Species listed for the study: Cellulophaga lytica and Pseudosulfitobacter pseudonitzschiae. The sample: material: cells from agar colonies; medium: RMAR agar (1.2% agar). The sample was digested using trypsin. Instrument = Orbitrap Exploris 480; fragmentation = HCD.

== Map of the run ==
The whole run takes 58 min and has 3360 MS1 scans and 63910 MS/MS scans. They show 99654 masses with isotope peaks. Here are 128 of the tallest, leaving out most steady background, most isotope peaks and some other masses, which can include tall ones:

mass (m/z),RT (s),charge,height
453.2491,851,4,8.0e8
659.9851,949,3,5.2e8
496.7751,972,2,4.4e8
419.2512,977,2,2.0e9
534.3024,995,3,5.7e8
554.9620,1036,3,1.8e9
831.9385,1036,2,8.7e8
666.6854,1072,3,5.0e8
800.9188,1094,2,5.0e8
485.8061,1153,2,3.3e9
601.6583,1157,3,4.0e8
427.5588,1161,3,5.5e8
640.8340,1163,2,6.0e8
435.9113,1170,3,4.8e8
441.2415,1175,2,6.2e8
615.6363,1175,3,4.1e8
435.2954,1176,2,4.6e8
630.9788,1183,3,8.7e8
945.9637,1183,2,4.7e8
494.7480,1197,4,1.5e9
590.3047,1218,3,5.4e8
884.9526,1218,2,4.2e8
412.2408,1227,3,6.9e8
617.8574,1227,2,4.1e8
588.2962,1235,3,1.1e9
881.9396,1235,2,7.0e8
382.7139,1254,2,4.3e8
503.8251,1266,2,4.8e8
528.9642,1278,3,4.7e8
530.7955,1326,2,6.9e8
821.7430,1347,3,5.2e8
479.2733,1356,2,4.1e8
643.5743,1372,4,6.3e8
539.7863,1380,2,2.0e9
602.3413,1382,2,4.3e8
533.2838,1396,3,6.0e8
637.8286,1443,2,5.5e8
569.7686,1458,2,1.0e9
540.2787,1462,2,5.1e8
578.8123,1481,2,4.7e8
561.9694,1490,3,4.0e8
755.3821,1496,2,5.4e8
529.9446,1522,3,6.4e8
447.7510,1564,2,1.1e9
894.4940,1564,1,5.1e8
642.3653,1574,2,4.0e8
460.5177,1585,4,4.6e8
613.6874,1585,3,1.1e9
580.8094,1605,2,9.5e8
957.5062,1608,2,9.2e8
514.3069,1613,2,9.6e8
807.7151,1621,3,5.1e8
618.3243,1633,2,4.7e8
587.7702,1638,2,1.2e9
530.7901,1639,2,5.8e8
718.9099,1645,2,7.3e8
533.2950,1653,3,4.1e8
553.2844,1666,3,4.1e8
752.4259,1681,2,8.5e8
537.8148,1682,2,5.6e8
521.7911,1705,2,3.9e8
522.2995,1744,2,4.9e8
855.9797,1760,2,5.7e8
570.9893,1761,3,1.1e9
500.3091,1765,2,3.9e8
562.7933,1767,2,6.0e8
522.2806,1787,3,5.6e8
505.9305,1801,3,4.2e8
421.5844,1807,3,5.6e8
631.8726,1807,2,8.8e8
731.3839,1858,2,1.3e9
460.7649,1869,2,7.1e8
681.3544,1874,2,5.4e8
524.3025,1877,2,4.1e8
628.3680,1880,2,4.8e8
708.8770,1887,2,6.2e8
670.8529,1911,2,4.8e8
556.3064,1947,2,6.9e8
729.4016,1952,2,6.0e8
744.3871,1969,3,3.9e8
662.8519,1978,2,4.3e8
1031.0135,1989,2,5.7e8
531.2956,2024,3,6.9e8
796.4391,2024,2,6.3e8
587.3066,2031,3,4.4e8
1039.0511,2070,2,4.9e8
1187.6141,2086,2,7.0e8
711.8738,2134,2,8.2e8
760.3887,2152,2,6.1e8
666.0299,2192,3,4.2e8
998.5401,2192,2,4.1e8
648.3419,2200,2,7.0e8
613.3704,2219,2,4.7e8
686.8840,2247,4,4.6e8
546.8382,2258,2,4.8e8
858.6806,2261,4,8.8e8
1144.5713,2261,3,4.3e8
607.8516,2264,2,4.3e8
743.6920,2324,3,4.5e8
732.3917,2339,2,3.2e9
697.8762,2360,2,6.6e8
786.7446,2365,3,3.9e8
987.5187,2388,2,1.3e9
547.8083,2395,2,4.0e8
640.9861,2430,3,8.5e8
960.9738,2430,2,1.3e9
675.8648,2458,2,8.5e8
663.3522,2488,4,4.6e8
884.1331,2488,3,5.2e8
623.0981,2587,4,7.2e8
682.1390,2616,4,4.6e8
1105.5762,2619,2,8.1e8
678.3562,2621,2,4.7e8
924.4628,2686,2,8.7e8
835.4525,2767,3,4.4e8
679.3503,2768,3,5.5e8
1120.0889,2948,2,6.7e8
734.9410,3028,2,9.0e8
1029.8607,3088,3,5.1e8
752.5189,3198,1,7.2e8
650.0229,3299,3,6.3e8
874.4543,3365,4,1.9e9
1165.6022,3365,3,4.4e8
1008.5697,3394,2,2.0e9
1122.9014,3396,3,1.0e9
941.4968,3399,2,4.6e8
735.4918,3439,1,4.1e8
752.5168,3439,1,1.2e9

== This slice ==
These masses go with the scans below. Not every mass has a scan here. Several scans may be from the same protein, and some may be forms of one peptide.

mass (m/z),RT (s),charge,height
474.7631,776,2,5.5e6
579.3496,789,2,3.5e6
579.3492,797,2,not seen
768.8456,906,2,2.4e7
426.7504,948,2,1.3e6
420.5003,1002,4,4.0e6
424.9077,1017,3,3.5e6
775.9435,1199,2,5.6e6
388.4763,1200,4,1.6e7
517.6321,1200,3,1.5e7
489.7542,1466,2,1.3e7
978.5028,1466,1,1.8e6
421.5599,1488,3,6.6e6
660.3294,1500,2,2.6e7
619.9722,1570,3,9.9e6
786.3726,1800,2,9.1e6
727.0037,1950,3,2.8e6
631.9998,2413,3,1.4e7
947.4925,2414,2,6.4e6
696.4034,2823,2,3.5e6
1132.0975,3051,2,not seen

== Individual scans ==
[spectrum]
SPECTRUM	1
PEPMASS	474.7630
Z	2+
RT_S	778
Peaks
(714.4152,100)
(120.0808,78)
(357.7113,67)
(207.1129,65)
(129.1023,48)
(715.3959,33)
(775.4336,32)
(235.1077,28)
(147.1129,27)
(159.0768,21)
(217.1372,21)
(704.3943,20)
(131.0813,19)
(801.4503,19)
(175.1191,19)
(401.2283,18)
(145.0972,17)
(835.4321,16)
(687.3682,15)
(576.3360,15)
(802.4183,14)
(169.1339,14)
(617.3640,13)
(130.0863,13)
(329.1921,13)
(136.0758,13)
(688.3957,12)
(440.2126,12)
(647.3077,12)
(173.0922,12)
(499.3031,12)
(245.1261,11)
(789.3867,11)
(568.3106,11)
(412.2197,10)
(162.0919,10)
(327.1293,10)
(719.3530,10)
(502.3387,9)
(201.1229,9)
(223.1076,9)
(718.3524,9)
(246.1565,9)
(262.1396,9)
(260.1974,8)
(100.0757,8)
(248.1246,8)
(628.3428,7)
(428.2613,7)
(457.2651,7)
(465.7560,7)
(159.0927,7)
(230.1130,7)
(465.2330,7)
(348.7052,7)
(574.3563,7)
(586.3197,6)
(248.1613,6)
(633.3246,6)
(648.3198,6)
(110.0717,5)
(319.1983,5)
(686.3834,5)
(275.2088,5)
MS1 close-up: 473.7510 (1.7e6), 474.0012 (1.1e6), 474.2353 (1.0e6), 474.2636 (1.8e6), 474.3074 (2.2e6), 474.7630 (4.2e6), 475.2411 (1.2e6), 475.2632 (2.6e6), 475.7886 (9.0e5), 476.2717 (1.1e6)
Best candidate: FSPDNLKK (confidence 95%)
From: Peptidase S9B dipeptidylpeptidase IV domain protein (Celly_3205, F0REK7)
Fragment matches: 714.4152 [y6], 120.0808 [imm. F], 357.7113 [y6++], 207.1129 [a2], 129.1023 [y1-H2O], 235.1077 [b2], 147.1129 [y1], 801.4503 [y7], 401.2283 [y7++], 802.4183 [b7], 617.3640 [y5], 130.0863 [y1-NH3], 440.2126 [internal PDNL], 568.3106 [internal PDNLK], 327.1293 [internal PDN], 502.3387 [y4], 465.7560 [precursor-H2O++], 348.7052 [y6-H2O++], 275.2088 [y2]

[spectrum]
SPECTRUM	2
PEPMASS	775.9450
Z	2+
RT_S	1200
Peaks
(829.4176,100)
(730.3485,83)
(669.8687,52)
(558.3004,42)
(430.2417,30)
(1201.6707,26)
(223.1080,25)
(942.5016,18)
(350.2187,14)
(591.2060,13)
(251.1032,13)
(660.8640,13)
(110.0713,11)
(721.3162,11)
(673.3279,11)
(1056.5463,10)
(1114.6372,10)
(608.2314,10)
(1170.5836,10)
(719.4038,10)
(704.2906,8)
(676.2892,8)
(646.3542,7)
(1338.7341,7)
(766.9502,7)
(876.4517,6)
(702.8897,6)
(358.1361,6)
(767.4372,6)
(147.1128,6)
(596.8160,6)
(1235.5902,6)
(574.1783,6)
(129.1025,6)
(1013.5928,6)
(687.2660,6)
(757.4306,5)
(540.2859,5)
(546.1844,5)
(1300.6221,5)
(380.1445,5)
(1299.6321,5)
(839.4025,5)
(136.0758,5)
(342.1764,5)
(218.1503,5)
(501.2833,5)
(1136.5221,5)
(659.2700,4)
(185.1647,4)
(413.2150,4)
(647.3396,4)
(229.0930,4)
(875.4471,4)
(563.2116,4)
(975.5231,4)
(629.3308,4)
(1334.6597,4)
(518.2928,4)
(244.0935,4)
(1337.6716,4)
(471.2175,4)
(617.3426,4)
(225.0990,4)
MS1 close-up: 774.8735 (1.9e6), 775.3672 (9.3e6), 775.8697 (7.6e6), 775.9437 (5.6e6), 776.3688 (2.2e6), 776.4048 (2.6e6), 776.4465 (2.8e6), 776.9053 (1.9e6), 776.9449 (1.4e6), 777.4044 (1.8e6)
Best candidate: IVHSTTVRPNWLK (confidence 99%)
From: Peptidase S9B dipeptidylpeptidase IV domain protein (Celly_3205, F0REK7)
Fragment matches: 669.8687 [y11++], 1201.6707 [y10], 350.2187 [b3], 660.8640 [y11-H2O++], 110.0713 [imm. H], 1114.6372 [y9], 719.4038 [y12++], 646.3542 [b11++], 1338.7341 [y11], 702.8897 [b12++], 767.4372 [precursor-NH3++], 147.1128 [y1], 129.1025 [y1-H2O], 1013.5928 [y8], 185.1647 [a2]
Looks chimeric with: SYENNIVGDGAPTGR/2 at m/z 775.37, with 251.1032 [b2], 380.1445 [b3], 430.2417 [y4], 558.3004 [y6], 608.2314 [b5], 673.3279 [y7], 721.3162 [b6], 730.3485 [y8], 829.4176 [y9], 942.5016 [y10], 1056.5463 [y11], 1170.5836 [y12], 1299.6321 [y13]

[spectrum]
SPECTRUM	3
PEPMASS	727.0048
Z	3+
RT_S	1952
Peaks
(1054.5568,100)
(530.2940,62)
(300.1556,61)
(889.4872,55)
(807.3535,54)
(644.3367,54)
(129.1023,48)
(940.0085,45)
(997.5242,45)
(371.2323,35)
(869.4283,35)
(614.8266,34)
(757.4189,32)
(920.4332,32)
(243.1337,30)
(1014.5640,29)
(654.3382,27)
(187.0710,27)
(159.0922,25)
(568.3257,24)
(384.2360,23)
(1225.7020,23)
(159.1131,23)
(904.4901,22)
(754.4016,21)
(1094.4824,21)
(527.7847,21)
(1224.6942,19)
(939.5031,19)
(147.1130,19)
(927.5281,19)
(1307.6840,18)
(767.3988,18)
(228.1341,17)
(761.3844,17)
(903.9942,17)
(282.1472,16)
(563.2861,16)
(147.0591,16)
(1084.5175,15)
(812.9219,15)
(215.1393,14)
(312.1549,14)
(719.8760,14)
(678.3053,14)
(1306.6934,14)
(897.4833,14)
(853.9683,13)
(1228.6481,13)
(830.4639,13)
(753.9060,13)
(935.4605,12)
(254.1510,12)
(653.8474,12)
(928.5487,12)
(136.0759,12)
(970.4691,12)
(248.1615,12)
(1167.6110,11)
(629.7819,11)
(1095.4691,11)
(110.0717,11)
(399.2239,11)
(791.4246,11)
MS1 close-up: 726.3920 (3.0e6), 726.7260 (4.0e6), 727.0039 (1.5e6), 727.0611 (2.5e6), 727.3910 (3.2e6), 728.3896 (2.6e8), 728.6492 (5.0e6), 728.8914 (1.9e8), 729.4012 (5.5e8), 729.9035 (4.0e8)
Best candidate: not identified
Some peaks fit a peptide that may have been co-isolated: EGIATSIGHSPISGLINPAAGSK/3 at m/z 726.39, with 147.1130 [y1], 187.0710 [b2], 300.1556 [b3], 530.2940 [y6], 644.3367 [y7], 757.4189 [y8], 927.5281 [y10], 1014.5640 [y11], 1224.6942 [y13]

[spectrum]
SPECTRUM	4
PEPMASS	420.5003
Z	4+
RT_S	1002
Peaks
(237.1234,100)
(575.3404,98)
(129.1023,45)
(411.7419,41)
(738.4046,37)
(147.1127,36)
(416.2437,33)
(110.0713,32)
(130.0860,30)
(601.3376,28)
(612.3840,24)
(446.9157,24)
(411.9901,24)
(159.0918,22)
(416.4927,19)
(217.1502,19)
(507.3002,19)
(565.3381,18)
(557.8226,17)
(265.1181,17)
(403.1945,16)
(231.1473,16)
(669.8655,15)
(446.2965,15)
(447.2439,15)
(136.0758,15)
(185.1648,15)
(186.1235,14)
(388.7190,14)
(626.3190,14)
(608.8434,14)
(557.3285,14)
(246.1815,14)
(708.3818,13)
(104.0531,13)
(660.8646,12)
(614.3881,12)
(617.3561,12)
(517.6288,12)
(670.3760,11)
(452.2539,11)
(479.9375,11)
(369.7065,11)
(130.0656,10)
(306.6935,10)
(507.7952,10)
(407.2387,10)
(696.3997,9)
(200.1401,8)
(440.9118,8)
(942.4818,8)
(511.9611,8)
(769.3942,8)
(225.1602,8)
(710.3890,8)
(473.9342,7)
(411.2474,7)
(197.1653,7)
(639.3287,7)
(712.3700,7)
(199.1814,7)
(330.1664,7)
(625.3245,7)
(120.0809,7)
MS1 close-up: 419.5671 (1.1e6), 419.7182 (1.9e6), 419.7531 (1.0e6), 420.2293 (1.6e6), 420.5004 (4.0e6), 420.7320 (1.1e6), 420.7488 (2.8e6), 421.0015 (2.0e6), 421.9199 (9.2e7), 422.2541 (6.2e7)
Against scan 2, this peptide measures about 128.10 Da heavier. The peaks in common include scan 2's y1 and y11++. Moved by the same mass, divided by the ion's charge: that scan's b11++ to 710.3890 (b12++ here).
Best candidate: KIVHSTTVRPNWLK (confidence 99%)
From: Peptidase S9B dipeptidylpeptidase IV domain protein (Celly_3205, F0REK7)
Fragment matches: 129.1023 [y1-H2O], 147.1127 [y1], 416.2437 [precursor-NH3++++], 110.0713 [imm. H], 130.0860 [y1-NH3], 601.3376 [y10++], 446.9157 [y11+++], 159.0918 [imm. W], 416.4927 [precursor-NH3++++ isotope], 507.3002 [y8++], 565.3381 [b5], 557.8226 [y9++], 231.1473 [b4-NH3++], 669.8655 [y11++], 608.8434 [b11-NH3++], 660.8646 [y11-H2O++], 617.3561 [b11++], 517.6288 [y13+++], 479.9375 [y12+++], 407.2387 [y6++], 225.1602 [b2-NH3], 710.3890 [b12++], 473.9342 [b12+++]

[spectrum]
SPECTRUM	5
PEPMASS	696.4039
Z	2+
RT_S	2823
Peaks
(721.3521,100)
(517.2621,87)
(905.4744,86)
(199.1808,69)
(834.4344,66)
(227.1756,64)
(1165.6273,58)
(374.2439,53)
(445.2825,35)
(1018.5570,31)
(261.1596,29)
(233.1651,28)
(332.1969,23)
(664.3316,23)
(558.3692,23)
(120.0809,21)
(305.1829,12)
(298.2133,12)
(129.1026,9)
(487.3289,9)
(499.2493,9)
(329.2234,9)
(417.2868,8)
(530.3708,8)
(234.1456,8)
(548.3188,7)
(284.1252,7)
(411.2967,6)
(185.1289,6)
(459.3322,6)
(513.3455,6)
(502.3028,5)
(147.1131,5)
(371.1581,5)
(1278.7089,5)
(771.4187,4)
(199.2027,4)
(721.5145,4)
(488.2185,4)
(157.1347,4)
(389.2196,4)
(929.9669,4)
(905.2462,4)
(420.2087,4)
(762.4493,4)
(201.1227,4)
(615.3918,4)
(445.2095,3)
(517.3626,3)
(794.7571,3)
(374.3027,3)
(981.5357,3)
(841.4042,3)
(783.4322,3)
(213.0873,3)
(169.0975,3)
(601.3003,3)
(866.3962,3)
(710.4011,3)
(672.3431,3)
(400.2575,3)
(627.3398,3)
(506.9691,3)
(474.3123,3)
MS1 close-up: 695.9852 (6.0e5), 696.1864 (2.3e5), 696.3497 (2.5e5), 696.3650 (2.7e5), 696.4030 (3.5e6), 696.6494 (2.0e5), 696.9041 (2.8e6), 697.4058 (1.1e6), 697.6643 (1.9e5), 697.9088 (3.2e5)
Best candidate: IIFLALGFPDASK (confidence 99%)
From: Glycosyl transferase group 1 (Celly_2637, F0R9V9)
Fragment matches: 721.3521 [y7], 517.2621 [y5], 905.4744 [y9], 199.1808 [a2], 834.4344 [y8], 227.1756 [b2], 1165.6273 [y11], 374.2439 [b3], 445.2825 [internal IFLA], 1018.5570 [y10], 261.1596 [internal IF], 233.1651 [internal IF-CO], 332.1969 [internal FLA], 664.3316 [y6], 558.3692 [b5], 120.0809 [imm. F], 305.1829 [y3], 298.2133 [internal LAL], 129.1026 [y1-H2O], 487.3289 [b4], 499.2493 [y5-H2O], 530.3708 [a5], 234.1456 [y2], 284.1252 [internal PDA], 185.1289 [internal LA], 459.3322 [a4], 147.1131 [y1], 371.1581 [internal PDAS], 1278.7089 [y12], 157.1347 [internal LA-CO], 389.2196 [internal ALGF], 420.2087 [y4], 213.0873 [internal PD]

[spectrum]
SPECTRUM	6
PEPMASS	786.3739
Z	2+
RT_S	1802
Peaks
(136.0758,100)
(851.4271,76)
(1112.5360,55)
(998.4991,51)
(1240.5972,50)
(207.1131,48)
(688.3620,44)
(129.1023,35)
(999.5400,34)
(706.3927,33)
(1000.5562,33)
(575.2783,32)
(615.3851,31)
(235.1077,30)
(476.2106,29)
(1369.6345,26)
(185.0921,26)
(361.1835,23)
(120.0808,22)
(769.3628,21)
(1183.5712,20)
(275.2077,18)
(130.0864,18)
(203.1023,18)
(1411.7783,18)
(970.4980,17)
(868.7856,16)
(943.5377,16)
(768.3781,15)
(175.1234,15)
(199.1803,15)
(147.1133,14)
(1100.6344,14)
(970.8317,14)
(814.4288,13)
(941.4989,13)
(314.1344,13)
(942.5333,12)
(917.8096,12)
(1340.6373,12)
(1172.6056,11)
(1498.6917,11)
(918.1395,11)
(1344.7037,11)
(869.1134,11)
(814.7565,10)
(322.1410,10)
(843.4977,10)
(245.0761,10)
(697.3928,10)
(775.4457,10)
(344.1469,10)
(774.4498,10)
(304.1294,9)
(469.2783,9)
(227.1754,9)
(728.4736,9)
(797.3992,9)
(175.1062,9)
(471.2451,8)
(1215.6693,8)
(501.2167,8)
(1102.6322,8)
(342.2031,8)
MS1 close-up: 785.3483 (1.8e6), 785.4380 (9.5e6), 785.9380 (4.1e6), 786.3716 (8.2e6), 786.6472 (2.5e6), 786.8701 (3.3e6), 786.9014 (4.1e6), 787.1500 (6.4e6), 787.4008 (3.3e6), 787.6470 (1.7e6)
Best candidate: TTEGANFYLVDADR (confidence 99%)
From: Peptidase S9B dipeptidylpeptidase IV domain protein (Celly_3205, F0REK7)
Fragment matches: 136.0758 [imm. Y], 851.4271 [y7], 1112.5360 [y9], 998.4991 [y8], 1240.5972 [y11], 688.3620 [y6], 575.2783 [y5], 476.2106 [y4], 1369.6345 [y12], 185.0921 [b2-H2O], 361.1835 [y3], 120.0808 [imm. F], 1183.5712 [y10], 203.1023 [b2], 314.1344 [b3-H2O], 175.1062 [a2]

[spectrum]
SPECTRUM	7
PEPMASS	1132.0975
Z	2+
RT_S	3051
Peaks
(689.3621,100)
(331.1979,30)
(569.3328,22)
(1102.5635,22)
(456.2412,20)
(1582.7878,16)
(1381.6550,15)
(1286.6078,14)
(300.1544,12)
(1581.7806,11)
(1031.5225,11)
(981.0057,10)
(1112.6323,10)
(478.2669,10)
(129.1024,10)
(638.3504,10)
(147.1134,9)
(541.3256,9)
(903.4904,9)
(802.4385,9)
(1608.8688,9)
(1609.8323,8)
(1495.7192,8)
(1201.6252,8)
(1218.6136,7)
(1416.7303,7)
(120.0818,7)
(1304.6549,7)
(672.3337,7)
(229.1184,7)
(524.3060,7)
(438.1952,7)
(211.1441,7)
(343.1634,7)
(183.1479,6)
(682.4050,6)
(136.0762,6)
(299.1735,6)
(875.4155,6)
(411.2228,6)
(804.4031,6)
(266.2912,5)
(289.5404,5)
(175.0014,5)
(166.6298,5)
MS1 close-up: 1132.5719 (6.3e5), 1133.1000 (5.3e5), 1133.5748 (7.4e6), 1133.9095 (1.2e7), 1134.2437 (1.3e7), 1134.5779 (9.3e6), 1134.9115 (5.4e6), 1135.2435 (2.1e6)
Best candidate: IADVGLISLSEDFTIPNFPSK (confidence 99%)
From: Glycosyl transferase group 1 (Celly_2637, F0R9V9)
Fragment matches: 689.3621 [y6], 331.1979 [y3], 569.3328 [b6], 456.2412 [b5], 1582.7878 [y14 isotope], 1381.6550 [y12], 300.1544 [b3], 1581.7806 [y14], 1031.5225 [y19-NH3++], 478.2669 [y4], 129.1024 [y1-H2O], 147.1134 [y1], 903.4904 [y8], 802.4385 [y7], 120.0818 [imm. F], 672.3337 [y6-NH3], 211.1441 [internal IP], 343.1634 [internal ADVG], 183.1479 [internal IP-CO], 682.4050 [b7]

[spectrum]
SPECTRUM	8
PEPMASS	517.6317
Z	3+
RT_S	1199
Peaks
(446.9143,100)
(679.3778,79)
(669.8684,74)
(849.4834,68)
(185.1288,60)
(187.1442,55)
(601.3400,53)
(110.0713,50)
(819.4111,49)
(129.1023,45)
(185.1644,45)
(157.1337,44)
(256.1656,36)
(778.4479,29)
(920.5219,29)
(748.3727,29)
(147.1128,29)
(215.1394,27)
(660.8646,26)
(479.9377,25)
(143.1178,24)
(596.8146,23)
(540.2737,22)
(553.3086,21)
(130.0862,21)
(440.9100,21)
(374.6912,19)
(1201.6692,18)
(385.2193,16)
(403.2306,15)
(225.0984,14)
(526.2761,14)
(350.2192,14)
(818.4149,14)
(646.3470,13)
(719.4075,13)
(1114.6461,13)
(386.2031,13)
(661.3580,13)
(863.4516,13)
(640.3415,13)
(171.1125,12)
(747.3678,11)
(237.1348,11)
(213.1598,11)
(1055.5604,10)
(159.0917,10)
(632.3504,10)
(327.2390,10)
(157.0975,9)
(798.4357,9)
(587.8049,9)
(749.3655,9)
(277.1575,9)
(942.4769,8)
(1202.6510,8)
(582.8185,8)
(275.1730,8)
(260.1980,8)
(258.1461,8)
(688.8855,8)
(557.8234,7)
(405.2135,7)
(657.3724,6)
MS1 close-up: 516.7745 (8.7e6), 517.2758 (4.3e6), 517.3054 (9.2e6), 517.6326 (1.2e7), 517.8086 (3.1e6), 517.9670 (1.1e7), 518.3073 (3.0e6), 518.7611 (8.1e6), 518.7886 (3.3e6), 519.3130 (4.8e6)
Same neutral mass as scan 2, at another charge and at about the same time. The peaks in common include that scan's b3, b11++, y1, y9, y10, y11++ and y12++.
Best candidate: IVHSTTVRPNWLK (confidence 99%)
From: Peptidase S9B dipeptidylpeptidase IV domain protein (Celly_3205, F0REK7)
Fragment matches: 446.9143 [y11+++], 669.8684 [y11++], 601.3400 [y10++], 110.0713 [imm. H], 129.1023 [y1-H2O], 185.1644 [a2], 147.1128 [y1], 660.8646 [y11-H2O++], 479.9377 [y12+++], 553.3086 [b10++], 130.0862 [y1-NH3], 1201.6692 [y10], 350.2192 [b3], 646.3470 [b11++], 719.4075 [y12++], 1114.6461 [y9], 661.3580 [y11-NH3++], 640.3415 [y5-NH3], 213.1598 [b2], 159.0917 [imm. W], 260.1980 [y2], 557.8234 [y9++], 657.3724 [y5]
Looks chimeric with: LAAVYIQQK/2 at m/z 517.31, with 185.1288 [b2], 256.1656 [b3], 275.1730 [y2], 403.2306 [y3], 679.3778 [y5], 778.4479 [y6], 849.4834 [y7], 920.5219 [y8]

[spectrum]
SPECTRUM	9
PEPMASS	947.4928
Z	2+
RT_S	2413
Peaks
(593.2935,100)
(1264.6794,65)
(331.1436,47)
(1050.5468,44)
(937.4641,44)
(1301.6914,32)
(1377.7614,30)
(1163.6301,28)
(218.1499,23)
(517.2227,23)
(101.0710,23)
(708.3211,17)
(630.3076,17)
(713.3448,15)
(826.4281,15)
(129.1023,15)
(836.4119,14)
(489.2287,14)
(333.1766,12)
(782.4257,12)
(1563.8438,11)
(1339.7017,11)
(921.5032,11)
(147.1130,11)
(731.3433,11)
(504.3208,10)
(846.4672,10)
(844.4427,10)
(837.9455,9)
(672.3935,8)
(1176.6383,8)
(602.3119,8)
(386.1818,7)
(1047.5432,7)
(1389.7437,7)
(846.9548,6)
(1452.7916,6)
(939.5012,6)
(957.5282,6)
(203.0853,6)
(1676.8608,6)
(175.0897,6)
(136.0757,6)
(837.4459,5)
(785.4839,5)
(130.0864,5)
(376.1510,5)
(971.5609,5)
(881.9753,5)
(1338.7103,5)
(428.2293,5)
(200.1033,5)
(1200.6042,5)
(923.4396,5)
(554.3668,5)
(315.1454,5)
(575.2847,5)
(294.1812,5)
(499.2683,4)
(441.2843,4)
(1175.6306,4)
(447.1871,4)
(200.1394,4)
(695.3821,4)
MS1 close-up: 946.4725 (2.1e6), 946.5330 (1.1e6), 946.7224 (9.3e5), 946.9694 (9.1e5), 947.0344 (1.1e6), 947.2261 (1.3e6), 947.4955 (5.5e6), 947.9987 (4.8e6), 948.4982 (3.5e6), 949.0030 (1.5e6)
Best candidate: MAQWLTLITKDPYDAK (confidence 99%)
From: Peptidase S9B dipeptidylpeptidase IV domain protein (Celly_3205, F0REK7)
Fragment matches: 593.2935 [y5], 1264.6794 [y11], 331.1436 [b3], 1050.5468 [y9], 937.4641 [y8], 1301.6914 [b11], 1377.7614 [y12], 1163.6301 [y10], 218.1499 [y2], 517.2227 [b4], 101.0710 [imm. Q], 708.3211 [y6], 630.3076 [b5], 713.3448 [b6-H2O], 826.4281 [b7-H2O], 129.1023 [y1-H2O], 836.4119 [y7], 489.2287 [a4], 333.1766 [y3], 782.4257 [y13++], 1563.8438 [y13], 147.1130 [y1], 844.4427 [b7], 837.9455 [y14-NH3++], 602.3119 [a5], 386.1818 [internal AQW], 957.5282 [b8], 203.0853 [b2], 175.0897 [a2], 136.0757 [imm. Y], 837.4459 [y14-H2O++], 130.0864 [y1-NH3], 376.1510 [internal DPY], 881.9753 [y15++], 428.2293 [internal QWL], 200.1033 [internal AQ], 315.1454 [internal QW], 575.2847 [y5-H2O], 499.2683 [internal AQWL], 447.1871 [internal PYDA]
Looks chimeric with: KAQLLYSEIDLNPLFK/2 at m/z 946.53, with 200.1394 [b2], 294.1812 [y2], 441.2843 [b4], 504.3208 [y4], 554.3668 [b5], 846.4672 [y7], 1175.6306 [y10]

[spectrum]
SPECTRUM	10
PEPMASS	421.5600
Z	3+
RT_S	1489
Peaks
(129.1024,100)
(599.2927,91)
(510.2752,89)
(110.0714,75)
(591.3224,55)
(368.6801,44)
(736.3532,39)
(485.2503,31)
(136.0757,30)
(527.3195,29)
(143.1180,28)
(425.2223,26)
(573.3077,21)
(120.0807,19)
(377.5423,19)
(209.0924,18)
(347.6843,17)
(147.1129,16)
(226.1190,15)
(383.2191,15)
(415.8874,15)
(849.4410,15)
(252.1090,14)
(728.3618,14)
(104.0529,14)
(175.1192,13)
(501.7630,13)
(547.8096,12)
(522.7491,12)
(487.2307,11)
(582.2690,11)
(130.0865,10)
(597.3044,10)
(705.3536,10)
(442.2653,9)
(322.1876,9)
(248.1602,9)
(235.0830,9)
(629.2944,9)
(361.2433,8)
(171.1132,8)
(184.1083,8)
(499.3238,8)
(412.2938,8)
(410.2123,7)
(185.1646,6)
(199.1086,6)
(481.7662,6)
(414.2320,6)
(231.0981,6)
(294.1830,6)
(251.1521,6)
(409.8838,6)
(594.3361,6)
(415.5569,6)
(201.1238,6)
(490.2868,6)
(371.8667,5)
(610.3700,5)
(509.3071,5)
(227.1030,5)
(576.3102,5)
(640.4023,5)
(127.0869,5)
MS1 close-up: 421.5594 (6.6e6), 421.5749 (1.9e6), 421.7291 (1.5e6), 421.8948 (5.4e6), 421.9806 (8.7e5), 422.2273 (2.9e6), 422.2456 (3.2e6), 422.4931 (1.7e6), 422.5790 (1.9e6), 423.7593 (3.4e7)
Best candidate: DKGLLHNYFR (confidence 99%)
From: Glycosyl transferase group 1 (Celly_2637, F0R9V9)
Fragment matches: 599.2927 [y4], 510.2752 [y8++], 110.0714 [imm. H], 368.6801 [y5++], 736.3532 [y5], 485.2503 [y3], 136.0757 [imm. Y], 527.3195 [b5], 143.1180 [internal GL-CO], 425.2223 [y6++], 120.0807 [imm. F], 226.1190 [b2-H2O], 383.2191 [y9+++], 415.8874 [precursor-NH3+++], 849.4410 [y6], 252.1090 [internal HN], 175.1192 [y1], 501.7630 [y8-NH3++], 582.2690 [y4-NH3], 322.1876 [y2], 171.1132 [internal GL], 499.3238 [a5], 412.2938 [internal KGLL], 199.1086 [b4-NH3++], 481.7662 [y7++], 414.2320 [b4], 251.1521 [internal LH], 415.5569 [precursor-H2O+++], 509.3071 [b5-H2O], 227.1030 [b2-NH3]

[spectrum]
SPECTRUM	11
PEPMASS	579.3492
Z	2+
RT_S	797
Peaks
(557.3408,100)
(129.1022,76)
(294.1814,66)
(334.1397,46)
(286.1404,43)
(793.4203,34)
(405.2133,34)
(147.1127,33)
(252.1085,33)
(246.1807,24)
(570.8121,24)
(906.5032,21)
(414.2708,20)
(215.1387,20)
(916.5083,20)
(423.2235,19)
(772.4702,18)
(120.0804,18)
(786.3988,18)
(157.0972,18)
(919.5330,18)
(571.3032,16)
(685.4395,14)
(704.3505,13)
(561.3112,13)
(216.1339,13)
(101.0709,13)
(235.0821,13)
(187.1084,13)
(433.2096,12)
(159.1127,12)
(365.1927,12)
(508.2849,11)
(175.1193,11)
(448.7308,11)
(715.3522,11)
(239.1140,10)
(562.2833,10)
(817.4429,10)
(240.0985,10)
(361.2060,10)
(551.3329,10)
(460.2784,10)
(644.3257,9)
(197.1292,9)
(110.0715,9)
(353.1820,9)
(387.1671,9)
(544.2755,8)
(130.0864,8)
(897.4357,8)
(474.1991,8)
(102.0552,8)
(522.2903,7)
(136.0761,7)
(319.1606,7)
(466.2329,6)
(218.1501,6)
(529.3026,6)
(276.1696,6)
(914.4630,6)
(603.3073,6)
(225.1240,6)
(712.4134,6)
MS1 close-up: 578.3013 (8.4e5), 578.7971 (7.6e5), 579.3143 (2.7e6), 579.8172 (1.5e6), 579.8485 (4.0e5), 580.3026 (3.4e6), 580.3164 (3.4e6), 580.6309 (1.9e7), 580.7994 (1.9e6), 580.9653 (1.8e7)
Best candidate: KIVITGGPSTGK (confidence 90%)
From: ATPase-like protein (Celly_3177, F0REH9)
Fragment matches: 129.1022 [y1-H2O], 147.1127 [y1], 916.5083 [y10], 704.3505 [y8], 187.1084 [y2-NH3], 817.4429 [y9], 130.0864 [y1-NH3], 603.3073 [y7]

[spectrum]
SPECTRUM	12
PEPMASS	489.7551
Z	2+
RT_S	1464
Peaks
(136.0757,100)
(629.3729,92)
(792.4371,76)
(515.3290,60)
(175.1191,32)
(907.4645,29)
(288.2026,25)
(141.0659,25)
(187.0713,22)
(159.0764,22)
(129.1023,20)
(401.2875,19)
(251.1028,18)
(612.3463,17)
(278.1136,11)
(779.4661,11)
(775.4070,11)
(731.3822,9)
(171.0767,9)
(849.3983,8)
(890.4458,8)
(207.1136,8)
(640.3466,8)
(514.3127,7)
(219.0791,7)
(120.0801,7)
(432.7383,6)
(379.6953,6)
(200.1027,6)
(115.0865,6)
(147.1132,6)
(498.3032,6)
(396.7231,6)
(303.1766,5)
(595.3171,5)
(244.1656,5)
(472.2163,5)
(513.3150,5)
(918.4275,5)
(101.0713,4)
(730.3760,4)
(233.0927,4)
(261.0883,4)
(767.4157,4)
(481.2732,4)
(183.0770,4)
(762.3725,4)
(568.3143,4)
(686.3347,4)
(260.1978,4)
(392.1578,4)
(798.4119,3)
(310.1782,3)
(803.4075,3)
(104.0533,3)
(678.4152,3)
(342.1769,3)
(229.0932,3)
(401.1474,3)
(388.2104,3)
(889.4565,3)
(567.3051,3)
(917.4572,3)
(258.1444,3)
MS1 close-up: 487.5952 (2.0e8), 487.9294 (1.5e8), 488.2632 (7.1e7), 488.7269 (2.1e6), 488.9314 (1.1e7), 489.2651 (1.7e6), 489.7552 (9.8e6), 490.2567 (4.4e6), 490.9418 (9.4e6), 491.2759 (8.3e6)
Best candidate: ADYNNLLR (confidence 99%)
From: Glycosyl transferase group 1 (Celly_2637, F0R9V9)
Fragment matches: 136.0757 [imm. Y], 629.3729 [y5], 792.4371 [y6], 515.3290 [y4], 175.1191 [y1], 907.4645 [y7], 288.2026 [y2], 187.0713 [b2], 159.0764 [a2], 401.2875 [y3], 612.3463 [y5-NH3], 278.1136 [internal YN], 775.4070 [y6-NH3], 890.4458 [y7-NH3], 498.3032 [y4-NH3], 396.7231 [y6++], 392.1578 [internal YNN], 342.1769 [internal NNL], 229.0932 [internal NN], 388.2104 [y6-NH3++], 889.4565 [y7-H2O]

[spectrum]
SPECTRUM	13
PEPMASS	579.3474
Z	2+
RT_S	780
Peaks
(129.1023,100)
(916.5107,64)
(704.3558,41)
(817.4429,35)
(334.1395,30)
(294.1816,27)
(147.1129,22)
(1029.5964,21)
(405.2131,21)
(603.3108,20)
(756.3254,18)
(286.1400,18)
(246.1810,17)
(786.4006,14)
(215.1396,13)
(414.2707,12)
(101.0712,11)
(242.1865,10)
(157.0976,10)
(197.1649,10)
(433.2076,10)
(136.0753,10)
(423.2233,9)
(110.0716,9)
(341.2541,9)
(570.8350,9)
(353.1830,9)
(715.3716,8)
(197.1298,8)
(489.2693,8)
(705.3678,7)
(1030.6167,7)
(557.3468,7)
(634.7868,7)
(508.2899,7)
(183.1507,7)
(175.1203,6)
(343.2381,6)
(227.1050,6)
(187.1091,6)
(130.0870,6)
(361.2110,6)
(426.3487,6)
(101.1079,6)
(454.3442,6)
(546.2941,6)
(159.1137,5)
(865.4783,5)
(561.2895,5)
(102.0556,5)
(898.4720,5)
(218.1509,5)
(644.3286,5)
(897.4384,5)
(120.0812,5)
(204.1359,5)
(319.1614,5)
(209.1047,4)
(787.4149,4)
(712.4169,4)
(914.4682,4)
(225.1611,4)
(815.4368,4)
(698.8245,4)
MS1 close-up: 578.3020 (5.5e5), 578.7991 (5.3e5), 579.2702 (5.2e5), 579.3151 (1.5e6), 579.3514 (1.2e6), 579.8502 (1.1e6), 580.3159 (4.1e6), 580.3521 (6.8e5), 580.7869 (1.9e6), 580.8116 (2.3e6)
The same precursor as scan 11 and at about the same time. Recurring here: scan 11's y1, y7, y8, y9 and y10.
Best candidate: KIVITGGPSTGK (confidence 99%)
From: ATPase-like protein (Celly_3177, F0REH9)
Fragment matches: 129.1023 [y1-H2O], 916.5107 [y10], 704.3558 [y8], 817.4429 [y9], 147.1129 [y1], 1029.5964 [y11], 603.3108 [y7], 286.1400 [internal PST], 242.1865 [b2], 341.2541 [b3], 570.8350 [precursor-NH3++], 489.2693 [y5], 187.1091 [y2-NH3], 130.0870 [y1-NH3], 101.1079 [a1], 454.3442 [b4], 546.2941 [y6], 204.1359 [y2], 225.1611 [b2-NH3]

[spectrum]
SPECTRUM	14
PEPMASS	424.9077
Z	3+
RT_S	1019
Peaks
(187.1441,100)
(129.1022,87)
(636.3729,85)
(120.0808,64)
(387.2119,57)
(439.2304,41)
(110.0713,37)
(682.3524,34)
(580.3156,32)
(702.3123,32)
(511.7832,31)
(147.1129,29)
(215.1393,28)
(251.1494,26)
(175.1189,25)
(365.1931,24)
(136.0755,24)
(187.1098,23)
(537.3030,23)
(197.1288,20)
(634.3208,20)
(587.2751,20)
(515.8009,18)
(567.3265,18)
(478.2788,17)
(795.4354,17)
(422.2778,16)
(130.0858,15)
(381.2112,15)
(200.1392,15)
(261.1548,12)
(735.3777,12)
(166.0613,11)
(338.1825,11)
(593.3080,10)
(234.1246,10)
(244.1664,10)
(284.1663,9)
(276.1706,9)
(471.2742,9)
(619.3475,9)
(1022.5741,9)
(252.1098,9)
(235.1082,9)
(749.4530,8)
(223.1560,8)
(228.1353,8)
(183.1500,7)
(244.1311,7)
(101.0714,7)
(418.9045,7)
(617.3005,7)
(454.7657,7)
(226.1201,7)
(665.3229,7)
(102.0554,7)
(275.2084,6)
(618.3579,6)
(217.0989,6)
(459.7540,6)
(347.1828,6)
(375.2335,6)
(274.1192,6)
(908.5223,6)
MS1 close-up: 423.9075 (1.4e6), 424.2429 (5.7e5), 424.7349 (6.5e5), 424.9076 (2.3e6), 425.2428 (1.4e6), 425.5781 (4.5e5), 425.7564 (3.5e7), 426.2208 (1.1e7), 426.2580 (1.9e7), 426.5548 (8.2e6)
Best candidate: LHNLLDKTYR (confidence 99%)
From: ATPase-like protein (Celly_3177, F0REH9)
Fragment matches: 387.2119 [y9+++], 439.2304 [y3], 110.0713 [imm. H], 682.3524 [y5], 580.3156 [y9++], 511.7832 [y8++], 251.1494 [b2], 175.1189 [y1], 365.1931 [b3], 136.0755 [imm. Y], 567.3265 [y4], 478.2788 [b4], 795.4354 [y6], 338.1825 [y2], 284.1663 [y4++], 1022.5741 [y8], 223.1560 [a2], 418.9045 [precursor-H2O+++], 454.7657 [y7++], 665.3229 [y5-NH3], 459.7540 [b8-NH3++], 347.1828 [b3-H2O], 908.5223 [y7]
Looks chimeric with: TLVDFKK/2 at m/z 425.76, with 147.1129 [y1], 215.1393 [b2], 275.2084 [y2], 422.2778 [y3], 537.3030 [y4], 636.3729 [y5], 749.4530 [y6]

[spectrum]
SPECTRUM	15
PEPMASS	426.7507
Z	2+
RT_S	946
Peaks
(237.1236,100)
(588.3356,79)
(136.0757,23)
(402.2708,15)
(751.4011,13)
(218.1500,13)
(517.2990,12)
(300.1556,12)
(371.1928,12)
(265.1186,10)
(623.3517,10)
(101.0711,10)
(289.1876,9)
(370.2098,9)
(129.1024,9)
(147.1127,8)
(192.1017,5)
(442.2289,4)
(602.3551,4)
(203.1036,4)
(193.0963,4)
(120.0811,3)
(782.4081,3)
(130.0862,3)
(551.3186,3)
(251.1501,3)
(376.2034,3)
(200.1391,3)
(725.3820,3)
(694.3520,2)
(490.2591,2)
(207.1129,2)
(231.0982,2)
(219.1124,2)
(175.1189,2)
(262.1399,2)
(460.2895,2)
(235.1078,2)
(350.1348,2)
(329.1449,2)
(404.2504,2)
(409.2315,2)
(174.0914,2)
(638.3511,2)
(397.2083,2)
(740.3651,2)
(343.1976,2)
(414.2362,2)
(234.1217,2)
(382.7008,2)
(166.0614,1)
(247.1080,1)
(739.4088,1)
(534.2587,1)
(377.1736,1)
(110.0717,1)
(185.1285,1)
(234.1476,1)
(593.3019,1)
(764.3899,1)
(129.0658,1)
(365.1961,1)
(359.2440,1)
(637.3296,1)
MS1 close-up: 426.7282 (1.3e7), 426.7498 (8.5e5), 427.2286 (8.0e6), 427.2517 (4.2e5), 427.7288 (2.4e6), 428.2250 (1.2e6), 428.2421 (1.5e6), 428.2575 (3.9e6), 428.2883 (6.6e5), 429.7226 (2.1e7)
Against scan 14, this peptide measures about 420.21 Da lighter. Recurring here: that scan's b2 and b3. Shifted by that mass, divided by the ion's charge: that scan's y4 to 147.1127 (y1 here), y5 to 262.1399 (y2 here), y8 to 602.3551 (y5 here), y9++ to 370.2098 (y6++ here).
Best candidate: LHNLLDK (confidence 90%)
From: ATPase-like protein (Celly_3177, F0REH9)
Fragment matches: 370.2098 [y6++], 129.1024 [y1-H2O], 147.1127 [y1], 602.3551 [y5], 130.0862 [y1-NH3], 251.1501 [b2], 262.1399 [y2], 739.4088 [y6], 110.0717 [imm. H], 365.1961 [b3]
Looks chimeric with: TYADLAAK/2 at m/z 426.73, with 218.1500 [y2], 265.1186 [b2], 289.1876 [y3], 402.2708 [y4], 517.2990 [y5], 588.3356 [y6], 751.4011 [y7]

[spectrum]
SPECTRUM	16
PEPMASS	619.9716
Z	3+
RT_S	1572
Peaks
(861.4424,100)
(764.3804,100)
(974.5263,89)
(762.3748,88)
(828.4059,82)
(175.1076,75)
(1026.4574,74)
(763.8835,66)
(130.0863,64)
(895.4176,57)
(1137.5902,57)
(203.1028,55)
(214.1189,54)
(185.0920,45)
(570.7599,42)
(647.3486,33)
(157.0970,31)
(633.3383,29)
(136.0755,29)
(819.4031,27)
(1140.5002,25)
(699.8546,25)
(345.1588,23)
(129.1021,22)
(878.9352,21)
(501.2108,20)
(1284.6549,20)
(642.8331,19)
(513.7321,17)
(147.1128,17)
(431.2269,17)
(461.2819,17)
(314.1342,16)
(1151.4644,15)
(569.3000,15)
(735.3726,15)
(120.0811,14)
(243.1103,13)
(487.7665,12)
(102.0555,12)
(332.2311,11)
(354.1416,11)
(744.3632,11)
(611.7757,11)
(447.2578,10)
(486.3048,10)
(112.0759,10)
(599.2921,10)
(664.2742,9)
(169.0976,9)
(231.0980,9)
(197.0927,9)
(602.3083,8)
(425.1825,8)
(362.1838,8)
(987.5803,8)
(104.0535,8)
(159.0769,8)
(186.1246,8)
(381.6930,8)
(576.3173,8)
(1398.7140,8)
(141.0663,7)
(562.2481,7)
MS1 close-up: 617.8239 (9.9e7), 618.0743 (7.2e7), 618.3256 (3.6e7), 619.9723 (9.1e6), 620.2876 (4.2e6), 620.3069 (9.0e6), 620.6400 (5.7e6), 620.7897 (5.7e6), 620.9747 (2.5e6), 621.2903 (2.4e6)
Against scan 6, this peptide measures about 286.16 Da heavier. Shared peaks include that scan's b2. Moved by the same mass: that scan's y3 to 647.3486 (y6 here), y4 to 762.3748 (y7 here), y5 to 861.4424 (y8 here), y6 to 974.5263 (y9 here), y7 to 1137.5902 (y10 here).
Best candidate: TTEGANFYLVDADRGTK (confidence 99%)
From: Peptidase S9B dipeptidylpeptidase IV domain protein (Celly_3205, F0REK7)
Fragment matches: 861.4424 [y8], 764.3804 [y14++ isotope], 974.5263 [y9], 762.3748 [y7], 828.4059 [y15++], 175.1076 [a2], 763.8835 [y14++], 130.0863 [y1-NH3], 1137.5902 [y10], 203.1028 [b2], 185.0920 [b2-H2O], 647.3486 [y6], 136.0755 [imm. Y], 819.4031 [y15-H2O++], 699.8546 [y12++], 129.1021 [y1-H2O], 878.9352 [y16++], 1284.6549 [y11], 642.8331 [y11++], 147.1128 [y1], 431.2269 [y8++], 461.2819 [y4], 314.1342 [b3-H2O], 569.3000 [y10++], 735.3726 [y13++], 120.0811 [imm. F], 243.1103 [internal GAN], 487.7665 [y9++], 102.0555 [imm. E], 744.3632 [y7-H2O], 231.0980 [internal TE], 425.1825 [internal NFY], 159.0769 [internal GT], 381.6930 [y7++], 1398.7140 [y12], 141.0663 [internal GT-H2O]

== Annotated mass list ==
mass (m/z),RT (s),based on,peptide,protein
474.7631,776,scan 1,FSPDNLKK,Peptidase S9B dipeptidylpeptidase IV domain protein (F0REK7)
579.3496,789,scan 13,KIVITGGPSTGK,ATPase-like protein (F0REH9)
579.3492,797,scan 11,KIVITGGPSTGK,ATPase-like protein (F0REH9)
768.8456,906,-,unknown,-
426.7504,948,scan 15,LHNLLDK,ATPase-like protein (F0REH9)
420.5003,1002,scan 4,KIVHSTTVRPNWLK,Peptidase S9B dipeptidylpeptidase IV domain protein (F0REK7)
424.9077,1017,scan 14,LHNLLDKTYR,ATPase-like protein (F0REH9)
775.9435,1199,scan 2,IVHSTTVRPNWLK,Peptidase S9B dipeptidylpeptidase IV domain protein (F0REK7)
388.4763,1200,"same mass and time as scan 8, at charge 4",IVHSTTVRPNWLK,Peptidase S9B dipeptidylpeptidase IV domain protein (F0REK7)
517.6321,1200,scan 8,IVHSTTVRPNWLK,Peptidase S9B dipeptidylpeptidase IV domain protein (F0REK7)
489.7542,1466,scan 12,ADYNNLLR,Glycosyl transferase group 1 (F0R9V9)
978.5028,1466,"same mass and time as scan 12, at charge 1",ADYNNLLR,Glycosyl transferase group 1 (F0R9V9)
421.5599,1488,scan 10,DKGLLHNYFR,Glycosyl transferase group 1 (F0R9V9)
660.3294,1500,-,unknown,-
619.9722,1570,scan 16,TTEGANFYLVDADRGTK,Peptidase S9B dipeptidylpeptidase IV domain protein (F0REK7)
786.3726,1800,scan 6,TTEGANFYLVDADR,Peptidase S9B dipeptidylpeptidase IV domain protein (F0REK7)
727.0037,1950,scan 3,unknown,-
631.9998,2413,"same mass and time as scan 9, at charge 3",MAQWLTLITKDPYDAK,Peptidase S9B dipeptidylpeptidase IV domain protein (F0REK7)
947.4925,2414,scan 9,MAQWLTLITKDPYDAK,Peptidase S9B dipeptidylpeptidase IV domain protein (F0REK7)
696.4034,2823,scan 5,IIFLALGFPDASK,Glycosyl transferase group 1 (F0R9V9)
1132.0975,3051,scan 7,IADVGLISLSEDFTIPNFPSK,Glycosyl transferase group 1 (F0R9V9)

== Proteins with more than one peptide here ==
- Scans 1, 2, 4, 6, 8, 9 and 16: 6 peptides of Peptidase S9B dipeptidylpeptidase IV domain protein (Celly_3205, F0REK7). These scans cover residues 38-58, 69-85 and 94-109 of its 841 residues.
- Scans 5, 7, 10 and 12: 4 peptides of Glycosyl transferase group 1 (Celly_2637, F0R9V9). These scans cover residues 4-16, 144-153 and 285-313 of its 399 residues.
- Scans 11, 13, 14 and 15: 3 peptides of ATPase-like protein (Celly_3177, F0REH9). These scans cover residues 5-16 and 143-152 of its 180 residues.